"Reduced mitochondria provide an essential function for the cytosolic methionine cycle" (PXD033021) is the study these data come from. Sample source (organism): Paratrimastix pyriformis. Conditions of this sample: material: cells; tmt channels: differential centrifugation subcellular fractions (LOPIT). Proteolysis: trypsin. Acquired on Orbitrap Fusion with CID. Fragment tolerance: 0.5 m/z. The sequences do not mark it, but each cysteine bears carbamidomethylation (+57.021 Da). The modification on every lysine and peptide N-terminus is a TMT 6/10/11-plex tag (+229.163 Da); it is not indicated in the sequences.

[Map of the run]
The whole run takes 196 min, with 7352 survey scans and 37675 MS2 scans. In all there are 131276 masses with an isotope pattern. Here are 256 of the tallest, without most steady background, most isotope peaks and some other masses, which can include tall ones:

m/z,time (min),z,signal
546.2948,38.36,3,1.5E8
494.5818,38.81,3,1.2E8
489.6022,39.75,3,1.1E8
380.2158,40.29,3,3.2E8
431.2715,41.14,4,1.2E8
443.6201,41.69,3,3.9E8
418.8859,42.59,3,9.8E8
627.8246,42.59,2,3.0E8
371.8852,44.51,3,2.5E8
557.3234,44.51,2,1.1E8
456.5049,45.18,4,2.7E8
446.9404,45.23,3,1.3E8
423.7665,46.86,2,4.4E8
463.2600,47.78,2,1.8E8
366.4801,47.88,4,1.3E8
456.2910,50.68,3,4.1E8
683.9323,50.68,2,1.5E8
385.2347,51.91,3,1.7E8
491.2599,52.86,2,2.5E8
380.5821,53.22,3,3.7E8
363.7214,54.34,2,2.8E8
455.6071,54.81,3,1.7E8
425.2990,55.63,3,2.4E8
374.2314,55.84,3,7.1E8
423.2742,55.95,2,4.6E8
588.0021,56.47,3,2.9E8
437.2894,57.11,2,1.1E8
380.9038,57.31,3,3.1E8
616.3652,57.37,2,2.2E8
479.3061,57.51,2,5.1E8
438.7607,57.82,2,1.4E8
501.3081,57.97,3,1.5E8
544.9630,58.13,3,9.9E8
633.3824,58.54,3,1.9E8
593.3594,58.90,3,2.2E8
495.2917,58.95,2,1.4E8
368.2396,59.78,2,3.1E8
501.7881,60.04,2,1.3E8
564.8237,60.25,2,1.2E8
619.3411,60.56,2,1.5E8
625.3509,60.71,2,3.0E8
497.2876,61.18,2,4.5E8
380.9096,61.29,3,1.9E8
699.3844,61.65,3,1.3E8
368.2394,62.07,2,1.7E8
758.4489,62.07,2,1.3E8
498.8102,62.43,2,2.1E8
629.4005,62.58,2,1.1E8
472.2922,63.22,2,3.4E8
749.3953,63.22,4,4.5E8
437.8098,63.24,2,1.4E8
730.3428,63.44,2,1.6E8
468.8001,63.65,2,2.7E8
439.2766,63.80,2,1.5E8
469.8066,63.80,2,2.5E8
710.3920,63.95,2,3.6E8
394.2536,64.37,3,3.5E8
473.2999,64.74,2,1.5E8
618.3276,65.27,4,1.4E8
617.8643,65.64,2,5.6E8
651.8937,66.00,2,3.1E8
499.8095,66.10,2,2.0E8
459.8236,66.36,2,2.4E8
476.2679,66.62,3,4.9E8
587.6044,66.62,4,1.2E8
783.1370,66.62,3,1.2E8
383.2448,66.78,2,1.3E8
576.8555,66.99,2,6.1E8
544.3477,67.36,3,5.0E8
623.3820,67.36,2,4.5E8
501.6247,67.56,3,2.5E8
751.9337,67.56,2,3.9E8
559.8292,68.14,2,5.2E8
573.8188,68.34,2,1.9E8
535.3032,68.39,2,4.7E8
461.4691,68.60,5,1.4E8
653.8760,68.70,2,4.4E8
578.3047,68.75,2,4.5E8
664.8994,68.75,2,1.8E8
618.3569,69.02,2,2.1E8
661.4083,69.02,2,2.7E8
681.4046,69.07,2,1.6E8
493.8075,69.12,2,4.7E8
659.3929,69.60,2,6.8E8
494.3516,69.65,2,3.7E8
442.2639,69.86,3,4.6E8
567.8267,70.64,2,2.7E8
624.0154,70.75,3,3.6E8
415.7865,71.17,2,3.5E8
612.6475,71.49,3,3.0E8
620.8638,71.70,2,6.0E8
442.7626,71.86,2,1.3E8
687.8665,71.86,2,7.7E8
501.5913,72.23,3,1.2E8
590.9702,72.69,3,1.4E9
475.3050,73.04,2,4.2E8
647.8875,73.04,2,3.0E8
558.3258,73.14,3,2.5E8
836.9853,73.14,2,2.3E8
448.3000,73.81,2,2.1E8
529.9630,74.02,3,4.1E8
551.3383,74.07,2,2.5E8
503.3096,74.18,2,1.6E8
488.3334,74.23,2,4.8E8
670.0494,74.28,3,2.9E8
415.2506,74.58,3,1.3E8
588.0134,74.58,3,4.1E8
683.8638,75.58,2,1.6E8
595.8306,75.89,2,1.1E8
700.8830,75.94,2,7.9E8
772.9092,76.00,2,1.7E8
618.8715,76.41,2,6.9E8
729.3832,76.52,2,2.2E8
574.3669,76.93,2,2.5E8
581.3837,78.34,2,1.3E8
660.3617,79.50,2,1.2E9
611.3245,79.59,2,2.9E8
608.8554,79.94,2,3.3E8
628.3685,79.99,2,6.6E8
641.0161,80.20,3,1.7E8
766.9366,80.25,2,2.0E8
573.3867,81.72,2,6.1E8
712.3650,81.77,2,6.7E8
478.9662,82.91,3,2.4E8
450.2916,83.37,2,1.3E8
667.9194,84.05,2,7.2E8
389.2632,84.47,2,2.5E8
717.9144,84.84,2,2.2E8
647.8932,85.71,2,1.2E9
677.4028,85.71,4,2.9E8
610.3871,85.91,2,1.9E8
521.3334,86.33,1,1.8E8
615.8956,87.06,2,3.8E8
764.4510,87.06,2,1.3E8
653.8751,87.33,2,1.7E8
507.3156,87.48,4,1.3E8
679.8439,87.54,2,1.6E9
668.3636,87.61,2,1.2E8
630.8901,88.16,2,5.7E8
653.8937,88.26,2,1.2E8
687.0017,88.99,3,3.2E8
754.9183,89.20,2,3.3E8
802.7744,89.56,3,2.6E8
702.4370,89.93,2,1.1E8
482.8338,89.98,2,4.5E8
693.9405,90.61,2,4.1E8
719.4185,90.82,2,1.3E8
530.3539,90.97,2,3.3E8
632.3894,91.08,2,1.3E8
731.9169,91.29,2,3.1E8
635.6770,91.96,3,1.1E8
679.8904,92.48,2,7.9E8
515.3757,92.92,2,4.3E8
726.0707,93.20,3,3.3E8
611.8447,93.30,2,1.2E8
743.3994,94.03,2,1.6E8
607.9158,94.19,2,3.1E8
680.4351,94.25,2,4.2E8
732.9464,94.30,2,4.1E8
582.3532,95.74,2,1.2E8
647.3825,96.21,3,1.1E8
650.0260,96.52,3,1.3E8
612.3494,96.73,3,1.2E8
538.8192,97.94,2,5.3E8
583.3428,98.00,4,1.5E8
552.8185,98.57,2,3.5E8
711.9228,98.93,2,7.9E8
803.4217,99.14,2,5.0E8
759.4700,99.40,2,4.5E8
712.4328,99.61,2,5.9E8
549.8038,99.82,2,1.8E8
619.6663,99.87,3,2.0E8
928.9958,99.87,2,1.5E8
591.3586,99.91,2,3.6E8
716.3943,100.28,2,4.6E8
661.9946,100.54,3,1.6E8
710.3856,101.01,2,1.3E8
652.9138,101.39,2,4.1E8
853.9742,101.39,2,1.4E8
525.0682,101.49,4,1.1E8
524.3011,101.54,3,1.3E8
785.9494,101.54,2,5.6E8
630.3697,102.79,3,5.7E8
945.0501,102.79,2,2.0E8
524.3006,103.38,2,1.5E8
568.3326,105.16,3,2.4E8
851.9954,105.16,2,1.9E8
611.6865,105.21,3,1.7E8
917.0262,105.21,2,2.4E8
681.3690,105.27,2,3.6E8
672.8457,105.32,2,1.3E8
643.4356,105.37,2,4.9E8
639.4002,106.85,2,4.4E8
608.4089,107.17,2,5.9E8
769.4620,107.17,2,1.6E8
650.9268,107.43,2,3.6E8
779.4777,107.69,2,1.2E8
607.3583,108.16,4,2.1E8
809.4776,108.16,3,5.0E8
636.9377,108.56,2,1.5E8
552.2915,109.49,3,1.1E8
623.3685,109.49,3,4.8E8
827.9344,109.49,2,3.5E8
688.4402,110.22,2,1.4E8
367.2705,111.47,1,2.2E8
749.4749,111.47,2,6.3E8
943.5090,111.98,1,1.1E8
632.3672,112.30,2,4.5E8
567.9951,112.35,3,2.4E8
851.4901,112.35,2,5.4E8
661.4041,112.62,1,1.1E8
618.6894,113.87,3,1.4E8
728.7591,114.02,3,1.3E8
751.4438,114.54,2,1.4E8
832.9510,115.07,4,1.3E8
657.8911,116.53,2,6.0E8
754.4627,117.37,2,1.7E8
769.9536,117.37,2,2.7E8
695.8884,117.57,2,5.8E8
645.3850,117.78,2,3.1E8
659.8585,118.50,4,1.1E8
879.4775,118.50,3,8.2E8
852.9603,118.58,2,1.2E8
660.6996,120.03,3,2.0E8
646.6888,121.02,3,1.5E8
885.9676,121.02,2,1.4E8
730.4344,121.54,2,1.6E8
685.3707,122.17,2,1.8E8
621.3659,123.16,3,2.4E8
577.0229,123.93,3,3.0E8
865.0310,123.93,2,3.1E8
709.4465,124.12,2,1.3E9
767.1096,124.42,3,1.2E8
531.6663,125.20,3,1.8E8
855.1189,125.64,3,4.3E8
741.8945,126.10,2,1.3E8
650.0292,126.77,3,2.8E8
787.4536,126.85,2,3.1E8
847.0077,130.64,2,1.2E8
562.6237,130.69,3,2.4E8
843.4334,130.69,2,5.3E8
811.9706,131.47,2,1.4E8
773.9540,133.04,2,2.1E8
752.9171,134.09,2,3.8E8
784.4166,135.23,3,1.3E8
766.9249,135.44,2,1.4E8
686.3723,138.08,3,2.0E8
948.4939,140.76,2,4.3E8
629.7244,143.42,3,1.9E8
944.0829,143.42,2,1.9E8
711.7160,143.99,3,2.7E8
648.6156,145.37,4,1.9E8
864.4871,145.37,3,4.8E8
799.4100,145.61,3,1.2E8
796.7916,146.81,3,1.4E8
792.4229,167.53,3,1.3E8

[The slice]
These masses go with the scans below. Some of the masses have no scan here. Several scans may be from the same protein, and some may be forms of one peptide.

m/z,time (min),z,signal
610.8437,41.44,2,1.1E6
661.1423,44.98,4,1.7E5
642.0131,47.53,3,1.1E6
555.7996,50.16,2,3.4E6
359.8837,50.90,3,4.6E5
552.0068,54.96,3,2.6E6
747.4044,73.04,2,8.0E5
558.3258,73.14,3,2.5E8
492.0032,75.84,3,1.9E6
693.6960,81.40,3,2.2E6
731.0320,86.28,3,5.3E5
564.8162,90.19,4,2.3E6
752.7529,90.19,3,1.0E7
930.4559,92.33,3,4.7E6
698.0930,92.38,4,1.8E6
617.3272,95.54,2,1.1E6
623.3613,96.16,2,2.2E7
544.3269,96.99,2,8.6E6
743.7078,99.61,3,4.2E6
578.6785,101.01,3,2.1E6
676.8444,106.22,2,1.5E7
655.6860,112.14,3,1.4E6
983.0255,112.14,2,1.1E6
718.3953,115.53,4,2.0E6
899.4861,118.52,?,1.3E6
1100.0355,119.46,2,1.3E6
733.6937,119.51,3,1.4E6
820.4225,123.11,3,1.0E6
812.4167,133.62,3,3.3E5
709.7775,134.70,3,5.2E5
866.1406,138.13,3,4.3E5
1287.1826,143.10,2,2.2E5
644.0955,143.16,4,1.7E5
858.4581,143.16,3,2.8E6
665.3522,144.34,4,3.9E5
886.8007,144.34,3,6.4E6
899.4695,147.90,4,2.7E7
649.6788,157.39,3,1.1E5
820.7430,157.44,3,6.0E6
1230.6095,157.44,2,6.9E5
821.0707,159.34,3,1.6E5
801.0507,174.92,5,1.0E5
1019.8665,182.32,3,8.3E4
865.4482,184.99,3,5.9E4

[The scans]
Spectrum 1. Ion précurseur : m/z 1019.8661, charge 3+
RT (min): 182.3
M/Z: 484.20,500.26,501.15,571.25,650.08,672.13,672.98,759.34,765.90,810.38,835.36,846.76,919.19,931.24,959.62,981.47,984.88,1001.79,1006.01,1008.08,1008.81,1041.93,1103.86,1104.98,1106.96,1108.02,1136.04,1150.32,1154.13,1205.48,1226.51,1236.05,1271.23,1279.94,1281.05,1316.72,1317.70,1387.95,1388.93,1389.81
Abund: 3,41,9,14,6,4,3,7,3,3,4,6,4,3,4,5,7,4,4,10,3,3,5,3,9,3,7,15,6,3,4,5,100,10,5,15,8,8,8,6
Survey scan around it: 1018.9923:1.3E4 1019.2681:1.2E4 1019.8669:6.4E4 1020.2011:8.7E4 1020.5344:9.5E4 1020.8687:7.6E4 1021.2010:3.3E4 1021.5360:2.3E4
Annotated peaks:
500.26 → y_4
571.25 → y_5 +A
759.34 → y_7 +ST
1316.72 → b_10
1387.95 → b_11 +A
1106.96 → b_19++
1150.32 → b_20++ +S
1279.94 → b_23++ +STA
501.15 → y_4 isotope
1317.70 → b_10 isotope
1388.93 → b_11 isotope
Leading candidate: ELAGCDNLTIAPALLDALMSSTAPVER 90%

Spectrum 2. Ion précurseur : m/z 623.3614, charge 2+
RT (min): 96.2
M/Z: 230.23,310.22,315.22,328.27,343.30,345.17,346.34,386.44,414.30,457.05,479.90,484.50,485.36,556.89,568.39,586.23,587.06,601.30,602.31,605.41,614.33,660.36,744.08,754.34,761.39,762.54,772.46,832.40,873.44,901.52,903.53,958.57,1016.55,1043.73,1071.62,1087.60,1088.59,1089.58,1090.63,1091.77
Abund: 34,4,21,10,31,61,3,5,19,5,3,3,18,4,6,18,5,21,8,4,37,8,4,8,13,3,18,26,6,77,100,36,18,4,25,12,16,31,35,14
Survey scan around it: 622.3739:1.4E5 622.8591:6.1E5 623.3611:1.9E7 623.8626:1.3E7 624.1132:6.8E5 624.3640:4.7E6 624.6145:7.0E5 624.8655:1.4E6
Annotated peaks:
345.17 → y_3 +GIR
660.36 → y_5 +WE
761.39 → y_6 +T
832.40 → y_7 +A
903.53 → y_8 +A
343.30 → b_1 +I
414.30 → b_2 +A
485.36 → b_3 +A
772.46 → b_5 +TW
901.52 → b_6 +E
958.57 → b_7 +G
1071.62 → b_8 +I
328.27 → y_3-NH3
568.39 → b_4-H2O
754.34 → b_5-H2O
315.22 → a_1
386.44 → a_2
873.44 → a_6
614.33 → precursor-H2O++
762.54 → y_6 isotope
Leading candidate: IAATWEGIR 99%

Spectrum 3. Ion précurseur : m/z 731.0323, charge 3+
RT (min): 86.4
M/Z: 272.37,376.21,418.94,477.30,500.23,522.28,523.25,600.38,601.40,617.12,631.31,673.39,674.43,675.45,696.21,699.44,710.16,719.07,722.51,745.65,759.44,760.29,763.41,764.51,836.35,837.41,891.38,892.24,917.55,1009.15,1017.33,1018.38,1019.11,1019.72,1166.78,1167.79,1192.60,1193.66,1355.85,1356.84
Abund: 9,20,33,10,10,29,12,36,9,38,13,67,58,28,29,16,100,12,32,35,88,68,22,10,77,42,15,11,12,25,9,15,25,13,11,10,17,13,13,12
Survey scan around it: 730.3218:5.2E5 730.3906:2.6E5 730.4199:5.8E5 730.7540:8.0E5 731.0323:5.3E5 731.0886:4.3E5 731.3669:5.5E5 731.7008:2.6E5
Annotated peaks:
522.28 → y_4
836.35 → y_7 +PGC
418.94 → y_7++
500.23 → y_8++ +Y
600.38 → b_4
763.41 → b_5 +Y
891.38 → b_6 +Q
1192.60 → b_9 +GDE
1009.15 → b_16++
523.25 → y_4 isotope
601.40 → b_4 isotope
764.51 → b_5 isotope
837.41 → y_7 isotope
1193.66 → b_9 isotope
Leading candidate: SVLAYQGDEYPGCPHLR 90%

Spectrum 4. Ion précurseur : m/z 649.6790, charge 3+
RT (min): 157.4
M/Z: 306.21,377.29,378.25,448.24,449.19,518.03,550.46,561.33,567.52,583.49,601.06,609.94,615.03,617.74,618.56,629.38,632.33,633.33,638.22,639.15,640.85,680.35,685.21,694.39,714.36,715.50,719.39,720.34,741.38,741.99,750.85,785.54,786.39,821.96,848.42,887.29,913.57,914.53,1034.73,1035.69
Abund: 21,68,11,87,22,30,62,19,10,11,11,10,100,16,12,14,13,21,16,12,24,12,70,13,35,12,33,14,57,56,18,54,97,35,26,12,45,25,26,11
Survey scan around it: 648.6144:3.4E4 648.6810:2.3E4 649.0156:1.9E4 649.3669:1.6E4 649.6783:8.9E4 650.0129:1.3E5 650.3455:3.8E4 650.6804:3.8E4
Annotated peaks:
306.21 → y_2 +MR
377.29 → y_3 +A
448.24 → y_4 +A
561.33 → y_5 +L
719.39 → y_7 +AS
848.42 → y_8 +E
518.03 → y_9++ +W
617.74 → y_11++ +AQ
714.36 → b_4
785.54 → b_5 +A
913.57 → b_6 +Q
550.46 → b_7++ +W
615.03 → b_8++ +E
750.85 → b_11++ +ASL
887.29 → b_14++ +AAM
741.38 → b_11-H2O++
378.25 → y_3 isotope
449.19 → y_4 isotope
715.50 → b_4 isotope
720.34 → y_7 isotope
914.53 → b_6 isotope
Leading candidate: EELIAQWEASLAAMR 99%

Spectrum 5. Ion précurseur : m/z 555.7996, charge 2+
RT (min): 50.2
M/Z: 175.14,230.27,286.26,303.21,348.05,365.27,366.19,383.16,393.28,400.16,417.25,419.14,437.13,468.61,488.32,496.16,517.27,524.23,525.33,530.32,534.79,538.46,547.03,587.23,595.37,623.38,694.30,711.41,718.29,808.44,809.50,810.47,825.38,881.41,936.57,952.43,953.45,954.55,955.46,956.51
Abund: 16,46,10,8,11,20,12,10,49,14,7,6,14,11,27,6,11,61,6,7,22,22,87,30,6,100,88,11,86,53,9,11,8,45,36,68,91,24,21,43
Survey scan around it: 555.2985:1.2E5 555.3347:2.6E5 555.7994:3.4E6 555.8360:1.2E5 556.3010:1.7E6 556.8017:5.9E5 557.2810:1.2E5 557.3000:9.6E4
Annotated peaks:
175.14 → y_1 +R
303.21 → y_2 +Q
417.25 → y_3 +N
488.32 → y_4 +A
587.23 → y_5 +V
718.29 → y_6 +M
393.28 → b_1 +Y
524.23 → b_2 +M
623.38 → b_3 +V
694.30 → b_4 +A
808.44 → b_5 +N
936.57 → b_6 +Q
286.26 → y_2-NH3
400.16 → y_3-NH3
365.27 → a_1
496.16 → a_2
595.37 → a_3
547.03 → precursor-H2O++
525.33 → b_2 isotope
809.50 → b_5 isotope
Leading candidate: YMVANQR 99%

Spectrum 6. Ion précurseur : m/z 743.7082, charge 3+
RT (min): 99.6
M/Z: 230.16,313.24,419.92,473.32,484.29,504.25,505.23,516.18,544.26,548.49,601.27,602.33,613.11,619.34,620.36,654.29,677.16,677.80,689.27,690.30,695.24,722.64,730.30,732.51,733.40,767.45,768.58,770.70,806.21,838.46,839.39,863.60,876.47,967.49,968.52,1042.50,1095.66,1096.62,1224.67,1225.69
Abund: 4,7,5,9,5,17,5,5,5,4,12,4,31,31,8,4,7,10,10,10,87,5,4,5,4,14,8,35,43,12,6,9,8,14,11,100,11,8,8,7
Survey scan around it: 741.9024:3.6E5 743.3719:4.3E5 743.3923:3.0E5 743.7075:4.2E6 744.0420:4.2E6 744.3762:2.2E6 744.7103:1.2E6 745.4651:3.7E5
Annotated peaks:
504.25 → y_2 +KQ
619.34 → y_3 +D
876.47 → y_6 +EGA
654.29 → b_3 +YFN
767.45 → b_4 +I
838.46 → b_5 +A
967.49 → b_6 +E
484.29 → b_6++
613.11 → b_8++ +Q[Deamidated]E
677.80 → b_9++ +Q
770.70 → b_11++ +EG
806.21 → b_12++ +A
863.60 → b_13++ +D
1042.50 → b_14++ +K
601.27 → y_3-H2O
730.30 → y_5-NH3
505.23 → y_2 isotope
620.36 → y_3 isotope
768.58 → b_4 isotope
839.39 → b_5 isotope
Leading candidate: YFNIAEQ[Deamidated]EQEGADKQ 50%; alternatively YFNIAEQEQ[Deamidated]EGADKQ 45%
These differ only in where the modification sits.

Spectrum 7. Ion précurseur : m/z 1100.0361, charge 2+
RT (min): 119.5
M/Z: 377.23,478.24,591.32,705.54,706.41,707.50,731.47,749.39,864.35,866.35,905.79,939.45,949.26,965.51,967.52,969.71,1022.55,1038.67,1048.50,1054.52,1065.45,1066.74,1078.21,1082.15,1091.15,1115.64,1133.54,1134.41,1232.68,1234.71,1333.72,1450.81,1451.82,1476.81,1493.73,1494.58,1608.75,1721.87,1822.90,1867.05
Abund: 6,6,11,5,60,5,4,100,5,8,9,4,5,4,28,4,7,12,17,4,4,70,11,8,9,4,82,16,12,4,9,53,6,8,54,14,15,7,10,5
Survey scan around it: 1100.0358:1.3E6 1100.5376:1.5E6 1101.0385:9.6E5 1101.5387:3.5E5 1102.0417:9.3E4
Annotated peaks:
749.39 → y_7
864.35 → y_8 +D
965.51 → y_9 +T
1133.54 → y_11 +PA
1232.68 → y_12 +V
1333.72 → y_13 +T
1493.73 → y_14 +C
1608.75 → y_15 +D
1721.87 → y_16 +L
1822.90 → y_17 +T
377.23 → b_1 +F
478.24 → b_2 +T
591.32 → b_3 +L
706.41 → b_4 +D
866.35 → b_5 +C
967.52 → b_6 +T
1066.74 → b_7 +V
1234.71 → b_9 +PA
1450.81 → b_11 +TD
1867.05 → b_15
731.47 → y_7-H2O
1115.64 → y_11-H2O
1476.81 → y_14-NH3
1048.50 → b_7-H2O
939.45 → a_6
1038.67 → a_7
1091.15 → precursor-H2O++
707.50 → b_4 isotope
1134.41 → y_11 isotope
1451.82 → b_11 isotope
1494.58 → y_14 isotope
Leading candidate: FTLDCTVPATDGVMEASR 99%

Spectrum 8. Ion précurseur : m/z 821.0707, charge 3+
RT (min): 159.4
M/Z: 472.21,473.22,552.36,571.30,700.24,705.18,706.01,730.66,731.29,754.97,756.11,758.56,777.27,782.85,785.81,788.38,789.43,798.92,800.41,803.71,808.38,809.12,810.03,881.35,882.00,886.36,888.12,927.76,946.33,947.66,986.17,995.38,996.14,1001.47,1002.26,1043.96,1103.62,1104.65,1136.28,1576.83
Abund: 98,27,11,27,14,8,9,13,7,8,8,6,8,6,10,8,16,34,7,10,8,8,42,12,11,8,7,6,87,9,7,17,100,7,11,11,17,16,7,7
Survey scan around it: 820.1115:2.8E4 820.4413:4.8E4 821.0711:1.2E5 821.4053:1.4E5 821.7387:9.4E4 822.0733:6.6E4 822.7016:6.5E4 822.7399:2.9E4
Annotated peaks:
472.21 → y_4
571.30 → y_5 +V
700.24 → y_6 +E
886.36 → y_7 +W
1001.47 → y_8 +D
705.18 → b_4
947.66 → b_6 +LE
1103.62 → b_8 +GV
552.36 → b_8++
730.66 → b_11++ +DEL
788.38 → b_12++ +D
881.35 → b_13++ +W
946.33 → b_14++ +E
995.38 → b_15++ +V
1043.96 → b_16++ +P
800.41 → b_5-H2O
473.22 → y_4 isotope
Leading candidate: MACLLEGVDELDWEVPAQ[Deamidated]R 85%

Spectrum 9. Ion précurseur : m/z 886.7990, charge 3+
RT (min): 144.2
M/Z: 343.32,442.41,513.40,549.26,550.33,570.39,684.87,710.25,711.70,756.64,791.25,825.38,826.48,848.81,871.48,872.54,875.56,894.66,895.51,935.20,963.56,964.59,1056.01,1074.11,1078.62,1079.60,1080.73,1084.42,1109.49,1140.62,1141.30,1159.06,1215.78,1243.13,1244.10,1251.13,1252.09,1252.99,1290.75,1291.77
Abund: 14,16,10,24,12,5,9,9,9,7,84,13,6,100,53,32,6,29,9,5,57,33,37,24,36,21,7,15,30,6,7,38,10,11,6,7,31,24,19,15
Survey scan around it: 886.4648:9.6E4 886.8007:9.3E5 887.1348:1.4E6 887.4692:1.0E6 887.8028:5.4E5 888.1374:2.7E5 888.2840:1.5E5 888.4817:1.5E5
Annotated peaks:
549.26 → y_5
963.56 → y_9
1078.62 → y_10 +D
1290.75 → y_12 +PD
894.66 → y_17++
1109.49 → y_21++
1159.06 → y_22++ +V
343.32 → b_1 +L
442.41 → b_2 +V
513.40 → b_3 +A
570.39 → b_4 +G
756.64 → b_5 +W
871.48 → b_6 +D
684.87 → b_11++
791.25 → b_13++ +PD
848.81 → b_14++ +D
1056.01 → b_18++
1084.42 → b_19++ +G
1140.62 → b_20++ +I
1243.13 → b_22++ +FG
872.54 → b_6 isotope
964.59 → y_9 isotope
1079.60 → y_10 isotope
1291.77 → y_12 isotope
Leading candidate: LVAGWDGNGLRPDDATLEGIFGR 99%

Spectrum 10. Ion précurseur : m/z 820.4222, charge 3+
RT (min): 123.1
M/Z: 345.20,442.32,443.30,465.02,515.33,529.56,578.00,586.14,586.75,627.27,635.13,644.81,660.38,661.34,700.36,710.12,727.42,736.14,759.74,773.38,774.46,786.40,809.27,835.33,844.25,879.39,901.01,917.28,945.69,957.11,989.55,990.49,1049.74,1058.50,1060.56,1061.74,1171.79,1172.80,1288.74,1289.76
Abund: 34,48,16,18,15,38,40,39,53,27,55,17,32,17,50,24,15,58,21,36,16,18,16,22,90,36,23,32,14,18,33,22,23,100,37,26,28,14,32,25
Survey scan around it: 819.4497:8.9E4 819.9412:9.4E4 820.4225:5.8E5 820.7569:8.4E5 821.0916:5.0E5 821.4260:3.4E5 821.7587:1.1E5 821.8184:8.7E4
Annotated peaks:
345.20 → y_3 +GIR
660.38 → y_6 +LSD
773.38 → y_7 +L
989.55 → y_9 +TD
1060.56 → y_10 +A
1288.74 → y_12 +PM
644.81 → y_12++
465.02 → b_5++
529.56 → b_6++ +E
635.13 → b_8++ +NP
700.36 → b_9++ +M
736.14 → b_10++ +A
786.40 → b_11++ +T
844.25 → b_12++ +D
957.11 → b_14++ +LL
1058.50 → b_16++ +SD
661.34 → y_6 isotope
774.46 → y_7 isotope
990.49 → y_9 isotope
1061.74 → y_10 isotope
1289.76 → y_12 isotope
Leading candidate: RWELNENPMATDLLSDGIR 99%

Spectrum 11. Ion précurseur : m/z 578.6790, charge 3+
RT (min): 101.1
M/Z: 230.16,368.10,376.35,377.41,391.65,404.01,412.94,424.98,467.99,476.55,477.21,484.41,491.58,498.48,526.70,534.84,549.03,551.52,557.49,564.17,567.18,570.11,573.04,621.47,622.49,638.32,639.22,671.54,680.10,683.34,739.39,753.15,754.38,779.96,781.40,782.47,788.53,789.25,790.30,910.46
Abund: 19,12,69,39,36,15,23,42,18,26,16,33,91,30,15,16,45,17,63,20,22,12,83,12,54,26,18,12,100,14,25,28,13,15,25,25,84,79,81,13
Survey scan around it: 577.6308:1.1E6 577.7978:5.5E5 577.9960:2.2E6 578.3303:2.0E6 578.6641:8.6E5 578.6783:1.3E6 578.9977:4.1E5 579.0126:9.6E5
Annotated peaks:
376.35 → y_1 +K
491.58 → y_2 +D
638.32 → y_3 +F
739.39 → y_4 +T
368.10 → b_2++ +KF
424.98 → b_3++ +N
498.48 → b_4++ +F
549.03 → b_5++ +T
622.49 → b_6++ +F
680.10 → b_7++ +D
573.04 → precursor-H2O+++
Leading candidate: KFNFTFDK 99%

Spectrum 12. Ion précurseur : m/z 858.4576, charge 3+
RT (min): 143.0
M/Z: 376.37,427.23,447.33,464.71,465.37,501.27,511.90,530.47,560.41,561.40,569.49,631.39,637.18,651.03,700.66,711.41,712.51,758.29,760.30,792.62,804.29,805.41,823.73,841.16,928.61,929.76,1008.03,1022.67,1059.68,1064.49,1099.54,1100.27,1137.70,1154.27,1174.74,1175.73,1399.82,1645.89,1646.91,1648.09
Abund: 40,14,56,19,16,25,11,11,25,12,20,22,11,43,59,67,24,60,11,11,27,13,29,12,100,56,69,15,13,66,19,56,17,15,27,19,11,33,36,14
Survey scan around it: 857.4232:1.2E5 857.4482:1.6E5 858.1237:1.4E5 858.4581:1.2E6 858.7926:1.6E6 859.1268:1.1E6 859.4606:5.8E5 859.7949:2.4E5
Annotated peaks:
376.37 → y_1 +K
447.33 → y_2 +A
560.41 → y_3 +L
631.39 → y_4 +A
760.30 → y_5 +E
928.61 → y_7 +PA
464.71 → y_7++
1059.68 → y_8 +M
530.47 → y_8++
1174.74 → y_9 +D
637.18 → y_10++ +V
501.27 → b_3 +EAA
711.41 → b_5 +PL
1022.67 → b_8 +PDV
511.90 → b_8++
1137.70 → b_9 +D
569.49 → b_9++
651.03 → b_10++ +Y
1399.82 → b_11 +V
700.66 → b_11++
758.29 → b_12++ +D
1645.89 → b_13 +M
823.73 → b_13++
1064.49 → b_18++
561.40 → y_3 isotope
712.51 → b_5 isotope
929.76 → y_7 isotope
1175.73 → y_9 isotope
1646.91 → b_13 isotope
Leading candidate: EAAPLPDVDYVDMPAEALAK 99%

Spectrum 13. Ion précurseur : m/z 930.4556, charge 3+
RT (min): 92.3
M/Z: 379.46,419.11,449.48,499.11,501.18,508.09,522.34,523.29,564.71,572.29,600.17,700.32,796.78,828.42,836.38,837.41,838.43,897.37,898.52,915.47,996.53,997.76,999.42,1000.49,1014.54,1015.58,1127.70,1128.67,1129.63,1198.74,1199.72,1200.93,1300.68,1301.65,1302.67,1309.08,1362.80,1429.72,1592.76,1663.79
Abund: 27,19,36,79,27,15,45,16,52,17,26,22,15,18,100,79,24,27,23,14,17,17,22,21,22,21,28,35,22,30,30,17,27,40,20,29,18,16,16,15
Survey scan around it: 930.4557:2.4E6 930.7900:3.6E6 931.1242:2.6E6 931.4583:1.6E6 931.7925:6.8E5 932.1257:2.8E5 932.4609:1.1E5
Against scan 3, the neutral mass is about 598.27 Da heavier. The peaks in common include scan 3's y_4, y_7 and y_7++. Shifted by that mass: that scan's b_4 to 1198.74 (b_11 here).
Annotated peaks:
522.34 → y_4
836.38 → y_7 +PGC
419.11 → y_7++
999.42 → y_8 +Y
1128.67 → y_9 +E
1300.68 → y_11 +GD
796.78 → y_13++ +YQ
501.18 → b_3 +EAA
572.29 → b_4 +A
700.32 → b_5 +Q
379.46 → b_6++ +G
828.42 → b_7 +A
915.47 → b_8 +S
1014.54 → b_9 +V
508.09 → b_9++
1127.70 → b_10 +L
1198.74 → b_11 +A
897.37 → b_8-H2O
996.53 → b_9-H2O
564.71 → y_9++ or b_10++
523.29 → y_4 isotope
1129.63 → y_9 isotope
Leading candidate: EAAAQGASVLAYQGDEYPGCPHLR 99%

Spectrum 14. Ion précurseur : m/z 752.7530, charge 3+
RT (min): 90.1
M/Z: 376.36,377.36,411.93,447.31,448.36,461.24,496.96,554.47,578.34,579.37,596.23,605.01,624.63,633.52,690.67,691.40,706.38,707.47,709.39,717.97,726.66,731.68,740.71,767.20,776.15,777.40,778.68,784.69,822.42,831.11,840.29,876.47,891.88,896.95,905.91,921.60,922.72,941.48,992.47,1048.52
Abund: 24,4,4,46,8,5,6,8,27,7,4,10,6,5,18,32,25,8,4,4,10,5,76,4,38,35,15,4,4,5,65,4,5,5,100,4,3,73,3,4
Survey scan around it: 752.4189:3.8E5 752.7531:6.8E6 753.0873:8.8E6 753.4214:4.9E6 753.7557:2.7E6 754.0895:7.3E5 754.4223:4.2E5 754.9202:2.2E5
Annotated peaks:
376.36 → y_1 +K
447.31 → y_2 +A
578.34 → y_3 +M
706.38 → y_4 +Q
777.40 → y_5 +A
876.47 → y_6 +V
1048.52 → y_8 +GD
717.97 → y_12++
596.23 → b_3 +QHT
709.39 → b_4 +I
411.93 → b_5++ +I
921.60 → b_6 +V
461.24 → b_6++
992.47 → b_7 +A
554.47 → b_8++ +D
605.01 → b_9++ +T
633.52 → b_10++ +G
690.67 → b_11++ +D
740.71 → b_12++ +V
776.15 → b_13++ +A
840.29 → b_14++ +Q
905.91 → b_15++ +M
941.48 → b_16++ +A
377.36 → y_1 isotope
448.36 → y_2 isotope
707.47 → y_4 isotope
922.72 → b_6 isotope
Leading candidate: QHTIIVADTGDVAQMAK 99%

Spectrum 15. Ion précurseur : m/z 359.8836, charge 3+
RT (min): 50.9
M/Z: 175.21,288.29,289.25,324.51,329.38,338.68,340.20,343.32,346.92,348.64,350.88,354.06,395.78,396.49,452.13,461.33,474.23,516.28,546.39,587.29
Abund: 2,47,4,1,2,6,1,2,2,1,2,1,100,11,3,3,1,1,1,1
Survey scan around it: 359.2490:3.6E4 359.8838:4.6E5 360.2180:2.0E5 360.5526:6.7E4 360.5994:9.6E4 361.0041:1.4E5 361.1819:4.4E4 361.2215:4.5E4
Annotated peaks:
288.29 → y_2 +LR
346.92 → y_6++
395.78 → b_5++
Leading candidate: RFAADLR 99%

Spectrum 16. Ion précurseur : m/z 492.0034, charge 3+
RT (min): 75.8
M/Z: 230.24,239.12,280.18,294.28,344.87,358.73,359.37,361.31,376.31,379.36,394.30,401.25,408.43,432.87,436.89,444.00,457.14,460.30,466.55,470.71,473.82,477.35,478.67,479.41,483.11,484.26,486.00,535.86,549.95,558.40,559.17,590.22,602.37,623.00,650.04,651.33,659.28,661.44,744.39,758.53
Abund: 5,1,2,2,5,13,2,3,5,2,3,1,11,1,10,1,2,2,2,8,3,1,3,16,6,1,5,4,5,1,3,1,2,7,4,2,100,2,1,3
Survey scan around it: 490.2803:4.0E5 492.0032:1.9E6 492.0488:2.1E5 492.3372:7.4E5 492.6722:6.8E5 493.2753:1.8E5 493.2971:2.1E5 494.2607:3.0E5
Annotated peaks:
376.31 → y_1 +K
659.28 → y_4 +GLL
758.53 → y_5 +V
358.73 → b_2++ +KE
408.43 → b_3++ +V
436.89 → b_4++ +G
549.95 → b_6++ +LL
Leading candidate: KEVGLLK 98%

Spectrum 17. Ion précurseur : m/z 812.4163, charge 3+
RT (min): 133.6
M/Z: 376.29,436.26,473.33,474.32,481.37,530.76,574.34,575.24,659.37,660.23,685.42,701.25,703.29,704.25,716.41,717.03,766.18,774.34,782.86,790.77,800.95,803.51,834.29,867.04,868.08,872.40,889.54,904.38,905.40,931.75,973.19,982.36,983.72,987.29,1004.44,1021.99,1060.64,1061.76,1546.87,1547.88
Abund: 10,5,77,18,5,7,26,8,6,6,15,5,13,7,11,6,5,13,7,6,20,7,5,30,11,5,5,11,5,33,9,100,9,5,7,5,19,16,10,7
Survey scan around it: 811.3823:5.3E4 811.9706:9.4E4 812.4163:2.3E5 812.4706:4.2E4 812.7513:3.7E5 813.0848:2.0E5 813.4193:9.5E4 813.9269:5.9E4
Annotated peaks:
376.29 → y_1 +K
473.33 → y_2 +P
574.34 → y_3 +T
703.29 → y_4 +E
889.54 → y_5 +W
1004.44 → y_6 +D
904.38 → b_6
481.37 → b_7++ +G
1060.64 → b_8 +V
530.76 → b_8++
716.41 → b_11++ +EEL
1546.87 → b_12 +D
774.34 → b_12++
867.04 → b_13++ +W
931.75 → b_14++ +E
982.36 → b_15++ +T
685.42 → y_4-H2O
872.40 → y_5-NH3
973.19 → b_15-H2O++
474.32 → y_2 isotope
575.24 → y_3 isotope
704.25 → y_4 isotope
905.40 → b_6 isotope
1061.76 → b_8 isotope
1547.88 → b_12 isotope
Leading candidate: MACLQAGVEELDWETPK 99%

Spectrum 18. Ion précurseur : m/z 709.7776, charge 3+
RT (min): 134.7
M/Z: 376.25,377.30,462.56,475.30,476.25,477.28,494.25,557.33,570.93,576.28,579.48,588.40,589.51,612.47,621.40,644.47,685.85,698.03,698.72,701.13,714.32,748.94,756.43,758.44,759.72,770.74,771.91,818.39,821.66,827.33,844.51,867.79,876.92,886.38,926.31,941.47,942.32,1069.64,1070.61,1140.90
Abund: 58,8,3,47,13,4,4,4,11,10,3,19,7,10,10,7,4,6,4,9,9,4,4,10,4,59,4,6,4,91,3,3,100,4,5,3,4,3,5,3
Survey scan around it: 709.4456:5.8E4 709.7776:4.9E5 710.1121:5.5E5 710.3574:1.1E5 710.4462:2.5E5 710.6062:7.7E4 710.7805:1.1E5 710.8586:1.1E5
Annotated peaks:
376.25 → y_1 +K
475.30 → y_2 +V
588.40 → y_3 +L
758.44 → y_5 +GL
494.25 → y_7++ +TQ
557.33 → b_3 +LLT
644.47 → b_4 +S
941.47 → b_7 +PSL
1069.64 → b_8 +Q
570.93 → b_9++ +A
621.40 → b_10++ +T
714.32 → b_12++ +QG
770.74 → b_13++ +L
827.33 → b_14++ +L
876.92 → b_15++ +V
612.47 → b_10-H2O++
377.30 → y_1 isotope
476.25 → y_2 isotope
589.51 → y_3 isotope
Leading candidate: LLTSPSLQATQGLLVK 99%

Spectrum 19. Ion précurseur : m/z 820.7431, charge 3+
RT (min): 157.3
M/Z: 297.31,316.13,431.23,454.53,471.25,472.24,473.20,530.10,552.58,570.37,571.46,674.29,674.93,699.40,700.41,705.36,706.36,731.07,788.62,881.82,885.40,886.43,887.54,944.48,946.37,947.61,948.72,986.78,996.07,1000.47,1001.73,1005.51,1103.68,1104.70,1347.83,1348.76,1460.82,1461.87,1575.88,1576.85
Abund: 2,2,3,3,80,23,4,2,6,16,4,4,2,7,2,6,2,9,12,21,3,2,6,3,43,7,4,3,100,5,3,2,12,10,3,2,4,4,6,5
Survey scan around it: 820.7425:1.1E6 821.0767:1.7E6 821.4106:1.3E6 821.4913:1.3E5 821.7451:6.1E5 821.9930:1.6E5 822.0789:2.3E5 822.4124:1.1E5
Relative to scan 8, the neutral mass is about 0.98 Da lighter. Recurring here: that scan's b_4, b_8, b_11++, b_12++, b_13++ and b_14++.
Annotated peaks:
471.25 → y_4
570.37 → y_5 +V
699.40 → y_6 +E
885.40 → y_7 +W
1000.47 → y_8 +D
705.36 → b_4
1103.68 → b_8
1347.83 → b_10 +DE
674.29 → b_10++
1460.82 → b_11 +L
731.07 → b_11++
1575.88 → b_12 +D
788.62 → b_12++
881.82 → b_13++ +W
946.37 → b_14++ +E
472.24 → y_4 isotope
571.46 → y_5 isotope
700.41 → y_6 isotope
706.36 → b_4 isotope
886.43 → y_7 isotope
1104.70 → b_8 isotope
1348.76 → b_10 isotope
1461.87 → b_11 isotope
1576.85 → b_12 isotope
Leading candidate: MACLLEGVDELDWEVPAQR 99%

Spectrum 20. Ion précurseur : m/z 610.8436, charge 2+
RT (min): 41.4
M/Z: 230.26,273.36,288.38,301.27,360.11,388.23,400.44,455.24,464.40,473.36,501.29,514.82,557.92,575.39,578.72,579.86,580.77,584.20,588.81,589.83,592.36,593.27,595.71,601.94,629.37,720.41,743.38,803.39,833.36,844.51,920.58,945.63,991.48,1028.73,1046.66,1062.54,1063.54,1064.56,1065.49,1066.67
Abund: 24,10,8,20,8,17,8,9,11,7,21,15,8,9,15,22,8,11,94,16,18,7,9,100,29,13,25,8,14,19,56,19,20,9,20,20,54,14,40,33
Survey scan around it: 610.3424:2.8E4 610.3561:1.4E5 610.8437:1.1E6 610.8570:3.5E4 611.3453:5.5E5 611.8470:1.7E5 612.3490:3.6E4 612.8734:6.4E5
Annotated peaks:
592.36 → y_5
720.41 → y_6 +Q
833.36 → y_7 +L
920.58 → y_8 +S
301.27 → b_1 +A
388.23 → b_2 +S
501.29 → b_3 +L
629.37 → b_4 +Q
743.38 → b_5 +N
844.51 → b_6 +T
945.63 → b_7 +T
1046.66 → b_8 +T
575.39 → y_5-NH3
1028.73 → b_8-H2O
273.36 → a_1
473.36 → a_3
360.11 → a_2 or y_3-NH3
601.94 → precursor-H2O++
593.27 → y_5 isotope
Leading candidate: ASLQNTTTR 99%

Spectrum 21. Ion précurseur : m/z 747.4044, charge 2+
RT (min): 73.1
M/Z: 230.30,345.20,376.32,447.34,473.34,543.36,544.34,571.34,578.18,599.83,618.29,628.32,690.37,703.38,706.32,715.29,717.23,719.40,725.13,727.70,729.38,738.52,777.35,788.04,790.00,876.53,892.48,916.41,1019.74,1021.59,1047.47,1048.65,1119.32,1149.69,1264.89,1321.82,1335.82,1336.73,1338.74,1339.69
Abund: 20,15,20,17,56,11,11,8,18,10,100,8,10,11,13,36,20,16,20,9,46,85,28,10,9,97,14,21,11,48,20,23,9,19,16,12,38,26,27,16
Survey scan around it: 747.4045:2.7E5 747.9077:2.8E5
Against scan 14, the neutral mass is about 762.44 Da lighter. The peaks in common include scan 14's y_1, y_2, y_4, y_5, y_6 and y_8.
Annotated peaks:
376.32 → y_1 +K
447.34 → y_2 +A
706.32 → y_4 +QM
777.35 → y_5 +A
876.53 → y_6 +V
1048.65 → y_8 +GD
1149.69 → y_9 +T
345.20 → b_1 +D
618.29 → b_4 +TGD
717.23 → b_5 +V
916.41 → b_7 +AQ
1047.47 → b_8 +M
738.52 → precursor-H2O++
Leading candidate: DTGDVAQMAK 99%

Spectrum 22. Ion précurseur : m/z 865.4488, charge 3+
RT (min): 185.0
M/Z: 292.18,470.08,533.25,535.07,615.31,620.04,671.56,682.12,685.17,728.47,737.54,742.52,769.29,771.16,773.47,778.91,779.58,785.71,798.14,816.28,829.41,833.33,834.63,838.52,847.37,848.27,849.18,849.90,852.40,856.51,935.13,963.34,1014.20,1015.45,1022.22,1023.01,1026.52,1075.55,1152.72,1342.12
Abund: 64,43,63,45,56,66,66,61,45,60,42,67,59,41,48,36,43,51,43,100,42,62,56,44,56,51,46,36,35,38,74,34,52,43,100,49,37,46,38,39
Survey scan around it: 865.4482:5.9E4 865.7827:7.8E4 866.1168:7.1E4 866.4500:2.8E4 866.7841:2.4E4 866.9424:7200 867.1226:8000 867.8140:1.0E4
Annotated peaks:
292.18 → y_2 +CL
533.25 → y_4 +LQ
833.33 → y_7 +NSV
615.31 → b_5
728.47 → b_6 +L
671.56 → b_12++
742.52 → b_13-H2O++
Leading candidate: TVGAGLNNLGNTCFLNSVLQCL 80%

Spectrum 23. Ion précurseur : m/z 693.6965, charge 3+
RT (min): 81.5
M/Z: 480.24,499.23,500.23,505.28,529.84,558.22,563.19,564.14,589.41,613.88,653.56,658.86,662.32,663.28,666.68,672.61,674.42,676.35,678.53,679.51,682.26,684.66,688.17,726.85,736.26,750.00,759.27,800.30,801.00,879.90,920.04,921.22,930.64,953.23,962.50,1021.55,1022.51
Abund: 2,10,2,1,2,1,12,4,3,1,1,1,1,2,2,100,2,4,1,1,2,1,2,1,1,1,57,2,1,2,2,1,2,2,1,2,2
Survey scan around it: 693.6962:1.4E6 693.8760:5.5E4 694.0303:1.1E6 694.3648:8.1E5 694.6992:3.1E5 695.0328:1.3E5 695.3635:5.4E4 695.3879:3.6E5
Annotated peaks:
1021.55 → y_9
589.41 → y_10++ +R
759.27 → y_13++ +IPE
563.19 → b_3 +AM[Oxidation]D
676.35 → b_4 +I
953.23 → b_15++
564.14 → b_3 isotope
Leading candidate: AM[Oxidation]DIPERPLTTESAFR 99%

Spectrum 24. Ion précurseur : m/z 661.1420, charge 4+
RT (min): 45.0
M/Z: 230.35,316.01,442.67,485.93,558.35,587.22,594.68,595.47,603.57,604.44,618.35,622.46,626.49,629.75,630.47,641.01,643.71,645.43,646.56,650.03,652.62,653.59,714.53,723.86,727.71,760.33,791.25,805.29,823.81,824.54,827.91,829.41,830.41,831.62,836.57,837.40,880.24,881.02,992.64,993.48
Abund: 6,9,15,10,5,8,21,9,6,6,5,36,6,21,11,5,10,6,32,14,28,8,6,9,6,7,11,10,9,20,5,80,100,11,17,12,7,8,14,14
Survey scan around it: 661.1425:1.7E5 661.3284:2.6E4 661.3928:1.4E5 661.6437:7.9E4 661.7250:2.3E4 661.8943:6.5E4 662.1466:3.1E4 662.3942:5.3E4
Annotated peaks:
594.68 → y_6++
723.86 → y_8++ +EE
836.57 → y_10++ +PE
558.35 → y_10+++
880.24 → y_11++ +S
992.64 → y_13++ +PQ
442.67 → b_4++
485.93 → b_5++ +S
650.03 → y_7-H2O++
714.53 → y_8-H2O++
630.47 → a_2
587.22 → y_11+++ or b_1
629.75 → y_12+++ or y_3
Leading candidate: KAPQSPEEESNKKPR 80%

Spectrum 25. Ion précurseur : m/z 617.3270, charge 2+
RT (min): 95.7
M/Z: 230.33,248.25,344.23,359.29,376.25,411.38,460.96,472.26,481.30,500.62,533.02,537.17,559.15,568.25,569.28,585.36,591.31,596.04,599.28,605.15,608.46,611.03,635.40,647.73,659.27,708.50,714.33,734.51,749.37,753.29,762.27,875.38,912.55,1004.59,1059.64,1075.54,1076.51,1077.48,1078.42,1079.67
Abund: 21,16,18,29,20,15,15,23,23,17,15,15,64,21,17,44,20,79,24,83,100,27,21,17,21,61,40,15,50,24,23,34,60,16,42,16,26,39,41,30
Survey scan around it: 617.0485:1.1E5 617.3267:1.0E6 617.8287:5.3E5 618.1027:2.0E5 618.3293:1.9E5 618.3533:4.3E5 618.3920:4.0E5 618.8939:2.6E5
Annotated peaks:
599.28 → y_4
762.27 → y_5 +Y
875.38 → y_6 +I
359.29 → b_1 +E
472.26 → b_2 +I
635.40 → b_3 +Y
749.37 → b_4 +N
912.55 → b_5 +Y
1059.64 → b_6 +F
608.46 → precursor-H2O++
Leading candidate: EIYNYFR 99%

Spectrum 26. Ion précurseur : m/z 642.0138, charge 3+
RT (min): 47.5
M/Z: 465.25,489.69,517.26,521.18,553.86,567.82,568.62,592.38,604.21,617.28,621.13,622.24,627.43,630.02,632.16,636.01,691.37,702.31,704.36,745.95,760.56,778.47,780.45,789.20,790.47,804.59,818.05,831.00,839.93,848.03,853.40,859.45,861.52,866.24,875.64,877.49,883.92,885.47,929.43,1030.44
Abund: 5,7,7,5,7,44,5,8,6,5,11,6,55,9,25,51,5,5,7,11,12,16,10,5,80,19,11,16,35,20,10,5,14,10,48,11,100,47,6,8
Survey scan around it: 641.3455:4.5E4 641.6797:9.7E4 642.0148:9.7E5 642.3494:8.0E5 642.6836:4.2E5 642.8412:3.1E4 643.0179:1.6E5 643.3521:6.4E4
Annotated peaks:
521.18 → y_5
592.38 → y_6 +A
790.47 → y_8 +PT
617.28 → y_12++
704.36 → y_14++ +SS
804.59 → y_16++ +SL
517.26 → b_3 +SSL
604.21 → b_4 +S
691.37 → b_5 +S
778.47 → b_6 +S
877.49 → b_7 +V
567.82 → b_9++ +TR
745.95 → b_13++
839.93 → b_15++ +ST
875.64 → b_16++ +A
859.45 → b_7-H2O
780.45 → b_14-H2O++
831.00 → b_15-H2O++
636.01 → precursor-H2O+++
Leading candidate: SSLSSSVTRPTASSTAR 99%

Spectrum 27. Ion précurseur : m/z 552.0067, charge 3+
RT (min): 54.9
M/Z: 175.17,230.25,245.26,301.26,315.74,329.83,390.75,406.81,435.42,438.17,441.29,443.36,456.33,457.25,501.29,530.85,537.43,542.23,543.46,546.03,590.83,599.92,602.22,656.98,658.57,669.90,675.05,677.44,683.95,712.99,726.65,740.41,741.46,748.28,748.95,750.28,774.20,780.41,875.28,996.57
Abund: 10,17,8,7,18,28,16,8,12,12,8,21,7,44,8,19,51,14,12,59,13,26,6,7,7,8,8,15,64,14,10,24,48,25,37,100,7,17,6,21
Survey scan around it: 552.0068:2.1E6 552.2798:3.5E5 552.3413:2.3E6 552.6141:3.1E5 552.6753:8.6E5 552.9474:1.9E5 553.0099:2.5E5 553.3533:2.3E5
Annotated peaks:
175.17 → y_1 +R
456.33 → y_4 +PAI
741.46 → y_7 +PTS
996.57 → y_10 +PGT
677.44 → y_11++ +K
301.26 → b_1 +A
658.57 → b_2 +K
329.83 → b_2++
406.81 → b_4++ +PG
457.25 → b_5++ +T
599.92 → b_8++ +PTS
683.95 → b_10++ +PA
740.41 → b_11++ +I
438.17 → y_4-H2O
441.29 → y_9-H2O++
590.83 → b_8-H2O++
675.05 → b_10-H2O++
546.03 → precursor-H2O+++
Leading candidate: AKPGTPTSPAIR 99%

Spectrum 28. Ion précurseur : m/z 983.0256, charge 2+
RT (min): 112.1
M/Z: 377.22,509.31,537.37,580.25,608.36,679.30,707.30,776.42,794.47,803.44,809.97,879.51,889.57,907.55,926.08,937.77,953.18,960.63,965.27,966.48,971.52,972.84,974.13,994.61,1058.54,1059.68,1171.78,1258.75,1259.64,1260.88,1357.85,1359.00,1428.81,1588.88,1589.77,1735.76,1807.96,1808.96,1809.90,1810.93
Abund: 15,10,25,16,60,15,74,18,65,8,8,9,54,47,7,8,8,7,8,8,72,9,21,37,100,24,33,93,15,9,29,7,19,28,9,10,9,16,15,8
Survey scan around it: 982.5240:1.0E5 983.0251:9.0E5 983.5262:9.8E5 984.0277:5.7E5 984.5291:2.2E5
Annotated peaks:
803.44 → y_8
971.52 → y_10 +PA
1058.54 → y_11 +S
1171.78 → y_12 +I
1258.75 → y_13 +S
1357.85 → y_14 +V
1428.81 → y_15 +A
1588.88 → y_16 +C
377.22 → b_1 +F
537.37 → b_2 +C
608.36 → b_3 +A
707.30 → b_4 +V
794.47 → b_5 +S
907.55 → b_6 +I
994.61 → b_7 +S
776.42 → b_5-H2O
889.57 → b_6-H2O
509.31 → a_2
580.25 → a_3
879.51 → a_6
679.30 → y_14++ or a_4
974.13 → precursor-H2O++
1059.68 → y_11 isotope
1259.64 → y_13 isotope
1359.00 → y_14 isotope
1589.77 → y_16 isotope
Leading candidate: FCAVSISPASAANIATR 99%

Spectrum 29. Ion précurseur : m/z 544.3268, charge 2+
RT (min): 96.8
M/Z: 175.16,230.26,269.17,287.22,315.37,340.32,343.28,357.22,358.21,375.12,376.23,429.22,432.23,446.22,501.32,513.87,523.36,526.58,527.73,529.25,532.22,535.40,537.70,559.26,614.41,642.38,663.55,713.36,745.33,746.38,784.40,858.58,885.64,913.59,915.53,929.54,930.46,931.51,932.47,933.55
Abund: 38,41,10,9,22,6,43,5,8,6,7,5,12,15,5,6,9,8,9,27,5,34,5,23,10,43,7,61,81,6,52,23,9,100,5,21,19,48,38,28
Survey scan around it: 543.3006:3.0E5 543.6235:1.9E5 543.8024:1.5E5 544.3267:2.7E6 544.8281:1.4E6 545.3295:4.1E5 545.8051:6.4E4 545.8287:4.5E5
Annotated peaks:
175.16 → y_1 +R
375.12 → y_3 +AE
446.22 → y_4 +A
559.26 → y_5 +L
745.33 → y_6 +W
343.28 → b_1 +L
529.25 → b_2 +W
642.38 → b_3 +L
713.36 → b_4 +A
784.40 → b_5 +A
913.59 → b_6 +E
357.22 → y_3-H2O
358.21 → y_3-NH3
429.22 → y_4-NH3
501.32 → a_2
614.41 → a_3
535.40 → precursor-H2O++
746.38 → y_6 isotope
Leading candidate: LWLAAER 99%

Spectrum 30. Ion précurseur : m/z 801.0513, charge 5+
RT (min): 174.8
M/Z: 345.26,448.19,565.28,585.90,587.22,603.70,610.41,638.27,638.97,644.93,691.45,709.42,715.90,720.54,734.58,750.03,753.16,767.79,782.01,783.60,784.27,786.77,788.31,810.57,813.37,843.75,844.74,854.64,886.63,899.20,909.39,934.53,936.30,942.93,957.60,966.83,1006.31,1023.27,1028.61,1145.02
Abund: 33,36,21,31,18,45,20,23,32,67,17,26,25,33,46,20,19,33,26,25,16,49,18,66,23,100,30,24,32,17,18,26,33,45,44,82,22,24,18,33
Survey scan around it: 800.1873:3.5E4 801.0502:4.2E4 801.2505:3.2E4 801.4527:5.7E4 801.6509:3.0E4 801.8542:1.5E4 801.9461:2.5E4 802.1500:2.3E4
Annotated peaks:
345.26 → y_3 +IGR
734.58 → y_6 +FEL
934.53 → y_8 +TV
638.97 → y_12++
966.83 → b_13++
753.16 → b_16+++ +PDL
810.57 → b_18+++ +TA
843.75 → b_19+++ +V
1023.27 → b_25+++
587.22 → y_5 or b_1
786.77 → y_15++ or b_17+++
942.93 → b_22+++ or b_4
Leading candidate: KLEIHHEGDDVTVPDLTAVPVTAVATVFELIGR at M+1 35%; alternatively M[Oxidation]VEEVDKLKVGLPWAEGVSLTPMPEADK 5%
The fragments do not clearly separate these candidates.

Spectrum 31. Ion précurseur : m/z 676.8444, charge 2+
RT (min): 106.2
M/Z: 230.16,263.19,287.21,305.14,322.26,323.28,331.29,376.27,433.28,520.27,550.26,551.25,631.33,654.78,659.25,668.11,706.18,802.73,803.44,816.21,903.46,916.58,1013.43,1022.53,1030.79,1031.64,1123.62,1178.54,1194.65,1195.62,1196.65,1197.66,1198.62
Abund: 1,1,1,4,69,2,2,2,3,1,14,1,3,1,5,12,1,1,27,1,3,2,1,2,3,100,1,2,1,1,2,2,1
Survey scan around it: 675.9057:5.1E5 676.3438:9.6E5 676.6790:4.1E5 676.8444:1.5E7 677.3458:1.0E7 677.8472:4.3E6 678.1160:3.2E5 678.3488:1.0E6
Annotated peaks:
322.26 → y_2 +FR
550.26 → y_4 +LD
1022.53 → y_9
631.33 → b_4
803.44 → b_6 +GD
916.58 → b_7 +L
1031.64 → b_8 +D
305.14 → y_2-NH3
668.11 → precursor-H2O++
551.25 → y_4 isotope
Leading candidate: TGGWGDLDFR 99%

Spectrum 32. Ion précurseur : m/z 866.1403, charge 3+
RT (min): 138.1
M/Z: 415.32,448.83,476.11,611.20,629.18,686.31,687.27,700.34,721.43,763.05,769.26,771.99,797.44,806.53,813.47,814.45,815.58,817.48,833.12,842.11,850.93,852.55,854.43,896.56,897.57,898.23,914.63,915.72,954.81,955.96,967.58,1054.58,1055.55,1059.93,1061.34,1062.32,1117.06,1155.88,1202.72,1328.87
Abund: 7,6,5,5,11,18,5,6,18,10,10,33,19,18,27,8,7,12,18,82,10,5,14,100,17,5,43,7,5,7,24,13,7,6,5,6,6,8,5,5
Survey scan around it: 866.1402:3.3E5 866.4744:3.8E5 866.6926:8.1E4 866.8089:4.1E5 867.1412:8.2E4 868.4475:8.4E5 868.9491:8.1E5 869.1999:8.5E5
Annotated peaks:
476.11 → y_4
686.31 → y_6 +PL
896.56 → y_8 +PL
448.83 → y_8++
967.58 → y_9 +A
1054.58 → y_10 +S
1155.88 → y_11 +T
842.11 → y_16++
700.34 → b_6
813.47 → b_7 +L
914.63 → b_8 +T
1328.87 → b_12
721.43 → b_13++ +L
771.99 → b_14++ +T
850.93 → b_16++ +SA
955.96 → b_18++ +PL
833.12 → y_16-H2O++
763.05 → b_14-H2O++
806.53 → b_15-H2O++
1202.72 → b_23-H2O++
687.27 → y_6 isotope
814.45 → b_7 isotope
897.57 → y_8 isotope
915.72 → b_8 isotope
1055.55 → y_10 isotope
Leading candidate: ATGAGLLTPDSDLTSAPLPLAETR 90%

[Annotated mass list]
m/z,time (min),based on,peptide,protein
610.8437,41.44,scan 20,ASLQNTTTR,Component of dynein regulatory complex (A0ABQ8UIJ5)
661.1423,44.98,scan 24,KAPQSPEEESNKKPR (uncertain),"Nucleolar protein 16 (A0ABQ8U613), if the peptide is right"
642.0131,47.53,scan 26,SSLSSSVTRPTASSTAR,Kinesin-like protein (A0ABQ8UVW2)
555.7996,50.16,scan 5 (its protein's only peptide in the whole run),YMVANQR,SPFH/Band 7/PHB domain protein (A0ABQ8UFV8) (rests on one peptide)
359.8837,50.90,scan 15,RFAADLR,Transaldolase (A0ABQ8UW30)
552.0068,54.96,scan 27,AKPGTPTSPAIR,ubiquitinyl hydrolase 1 (A0ABQ8UD28)
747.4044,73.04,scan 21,DTGDVAQMAK,Transaldolase (A0ABQ8UW30)
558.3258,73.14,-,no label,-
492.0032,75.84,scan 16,KEVGLLK,Component of dynein regulatory complex (A0ABQ8UIJ5)
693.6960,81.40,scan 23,AM[Oxidation]DIPERPLTTESAFR,Transaldolase (A0ABQ8UW30)
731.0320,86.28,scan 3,SVLAYQGDEYPGCPHLR,Glycosyl hydrolase family 13 catalytic domain-containing protein (A0ABQ8UKV8)
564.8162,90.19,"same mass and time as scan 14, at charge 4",QHTIIVADTGDVAQMAK,Transaldolase (A0ABQ8UW30)
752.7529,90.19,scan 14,QHTIIVADTGDVAQMAK,Transaldolase (A0ABQ8UW30)
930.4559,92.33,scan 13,EAAAQGASVLAYQGDEYPGCPHLR,Glycosyl hydrolase family 13 catalytic domain-containing protein (A0ABQ8UKV8)
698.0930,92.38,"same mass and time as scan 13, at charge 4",EAAAQGASVLAYQGDEYPGCPHLR,Glycosyl hydrolase family 13 catalytic domain-containing protein (A0ABQ8UKV8)
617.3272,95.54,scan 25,EIYNYFR,Transaldolase (A0ABQ8UW30)
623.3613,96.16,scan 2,IAATWEGIR,Transaldolase (A0ABQ8UW30)
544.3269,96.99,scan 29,LWLAAER,Glycosyl hydrolase family 13 catalytic domain-containing protein (A0ABQ8UKV8)
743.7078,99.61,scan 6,YFNIAEQ[Deamidated]EQEGADKQ (site uncertain),Large ribosomal subunit protein eL22 (A0ABQ8UVK2)
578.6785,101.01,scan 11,KFNFTFDK,Kinesin-like protein (A0ABQ8UVW2)
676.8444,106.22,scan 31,TGGWGDLDFR,Glycosyl hydrolase family 13 catalytic domain-containing protein (A0ABQ8UKV8)
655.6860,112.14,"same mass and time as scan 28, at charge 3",FCAVSISPASAANIATR,Hydrogenase-like Nar1 protein (A0ABQ8UGR6)
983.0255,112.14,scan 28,FCAVSISPASAANIATR,Hydrogenase-like Nar1 protein (A0ABQ8UGR6)
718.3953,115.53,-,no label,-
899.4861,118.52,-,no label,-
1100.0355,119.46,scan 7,FTLDCTVPATDGVMEASR,Large ribosomal subunit protein eL22 (A0ABQ8UVK2)
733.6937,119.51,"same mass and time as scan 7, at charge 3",FTLDCTVPATDGVMEASR,Large ribosomal subunit protein eL22 (A0ABQ8UVK2)
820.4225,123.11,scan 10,RWELNENPMATDLLSDGIR,Transaldolase (A0ABQ8UW30)
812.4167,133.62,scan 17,MACLQAGVEELDWETPK,a variant or close relative of Glycosyl hydrolase family 13 catalytic domain-containing protein (A0ABQ8UKV8)
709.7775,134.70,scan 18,LLTSPSLQATQGLLVK,Hydrogenase-like Nar1 protein (A0ABQ8UGR6)
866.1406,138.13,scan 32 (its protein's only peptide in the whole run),ATGAGLLTPDSDLTSAPLPLAETR,non-specific serine/threonine protein kinase (A0ABQ8U793) (rests on one peptide)
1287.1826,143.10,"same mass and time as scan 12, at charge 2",EAAPLPDVDYVDMPAEALAK,Nucleolar protein 16 (A0ABQ8U613)
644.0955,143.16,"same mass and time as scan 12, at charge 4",EAAPLPDVDYVDMPAEALAK,Nucleolar protein 16 (A0ABQ8U613)
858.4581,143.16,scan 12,EAAPLPDVDYVDMPAEALAK,Nucleolar protein 16 (A0ABQ8U613)
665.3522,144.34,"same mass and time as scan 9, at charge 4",LVAGWDGNGLRPDDATLEGIFGR,Glycosyl hydrolase family 13 catalytic domain-containing protein (A0ABQ8UKV8)
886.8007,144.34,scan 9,LVAGWDGNGLRPDDATLEGIFGR,Glycosyl hydrolase family 13 catalytic domain-containing protein (A0ABQ8UKV8)
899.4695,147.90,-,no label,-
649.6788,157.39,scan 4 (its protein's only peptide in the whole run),EELIAQWEASLAAMR,Flagella associated protein (A0ABQ8ULT4) (rests on one peptide)
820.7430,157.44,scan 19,MACLLEGVDELDWEVPAQR,Glycosyl hydrolase family 13 catalytic domain-containing protein (A0ABQ8UKV8)
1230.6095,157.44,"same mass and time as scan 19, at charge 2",MACLLEGVDELDWEVPAQR,Glycosyl hydrolase family 13 catalytic domain-containing protein (A0ABQ8UKV8)
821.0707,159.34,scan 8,MACLLEGVDELDWEVPAQ[Deamidated]R,Glycosyl hydrolase family 13 catalytic domain-containing protein (A0ABQ8UKV8)
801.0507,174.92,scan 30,KLEIHHEGDDVTVPDLTAVPVTAVATVFELIGR at M+1 (only a guess),"Kinesin-like protein (A0ABQ8UVW2), if the peptide is right"
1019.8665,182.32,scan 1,ELAGCDNLTIAPALLDALMSSTAPVER,Transaldolase (A0ABQ8UW30)
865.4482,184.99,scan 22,TVGAGLNNLGNTCFLNSVLQCL (uncertain),"ubiquitinyl hydrolase 1 (A0ABQ8UD28), if the peptide is right"

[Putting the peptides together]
- Scans 1, 2, 10, 14, 15, 21, 23 and 25: 8 peptides of Transaldolase (PAPYR_925, A0ABQ8UW30). These scans cover residues 500-516, 624-632, 699-705, 726-752 and 761-801 of its 812 residues.
- Scans 3, 8, 9, 13, 17, 19, 29 and 31: 7 peptides of Glycosyl hydrolase family 13 catalytic domain-containing protein (PAPYR_4245, A0ABQ8UKV8) or of its close relatives.
- Scans 6 and 7: 2 peptides of Large ribosomal subunit protein eL22 (PAPYR_1076, A0ABQ8UVK2). These scans cover residues 15-32 and 107-121 of its 121 residues.
- Scans 11 and 26: 2 peptides of Kinesin-like protein (PAPYR_725, A0ABQ8UVW2). These scans cover residues 158-174 and 478-485 of its 806 residues. Scan 30 may belong here too.
- Scans 16 and 20: 2 peptides of Component of dynein regulatory complex (PAPYR_5113, A0ABQ8UIJ5). These scans cover residues 71-77 and 435-443 of its 604 residues.
- Scans 18 and 28: 2 peptides of Hydrogenase-like Nar1 protein (PAPYR_8084, A0ABQ8UGR6). These scans cover residues 84-100 and 186-201 of its 461 residues.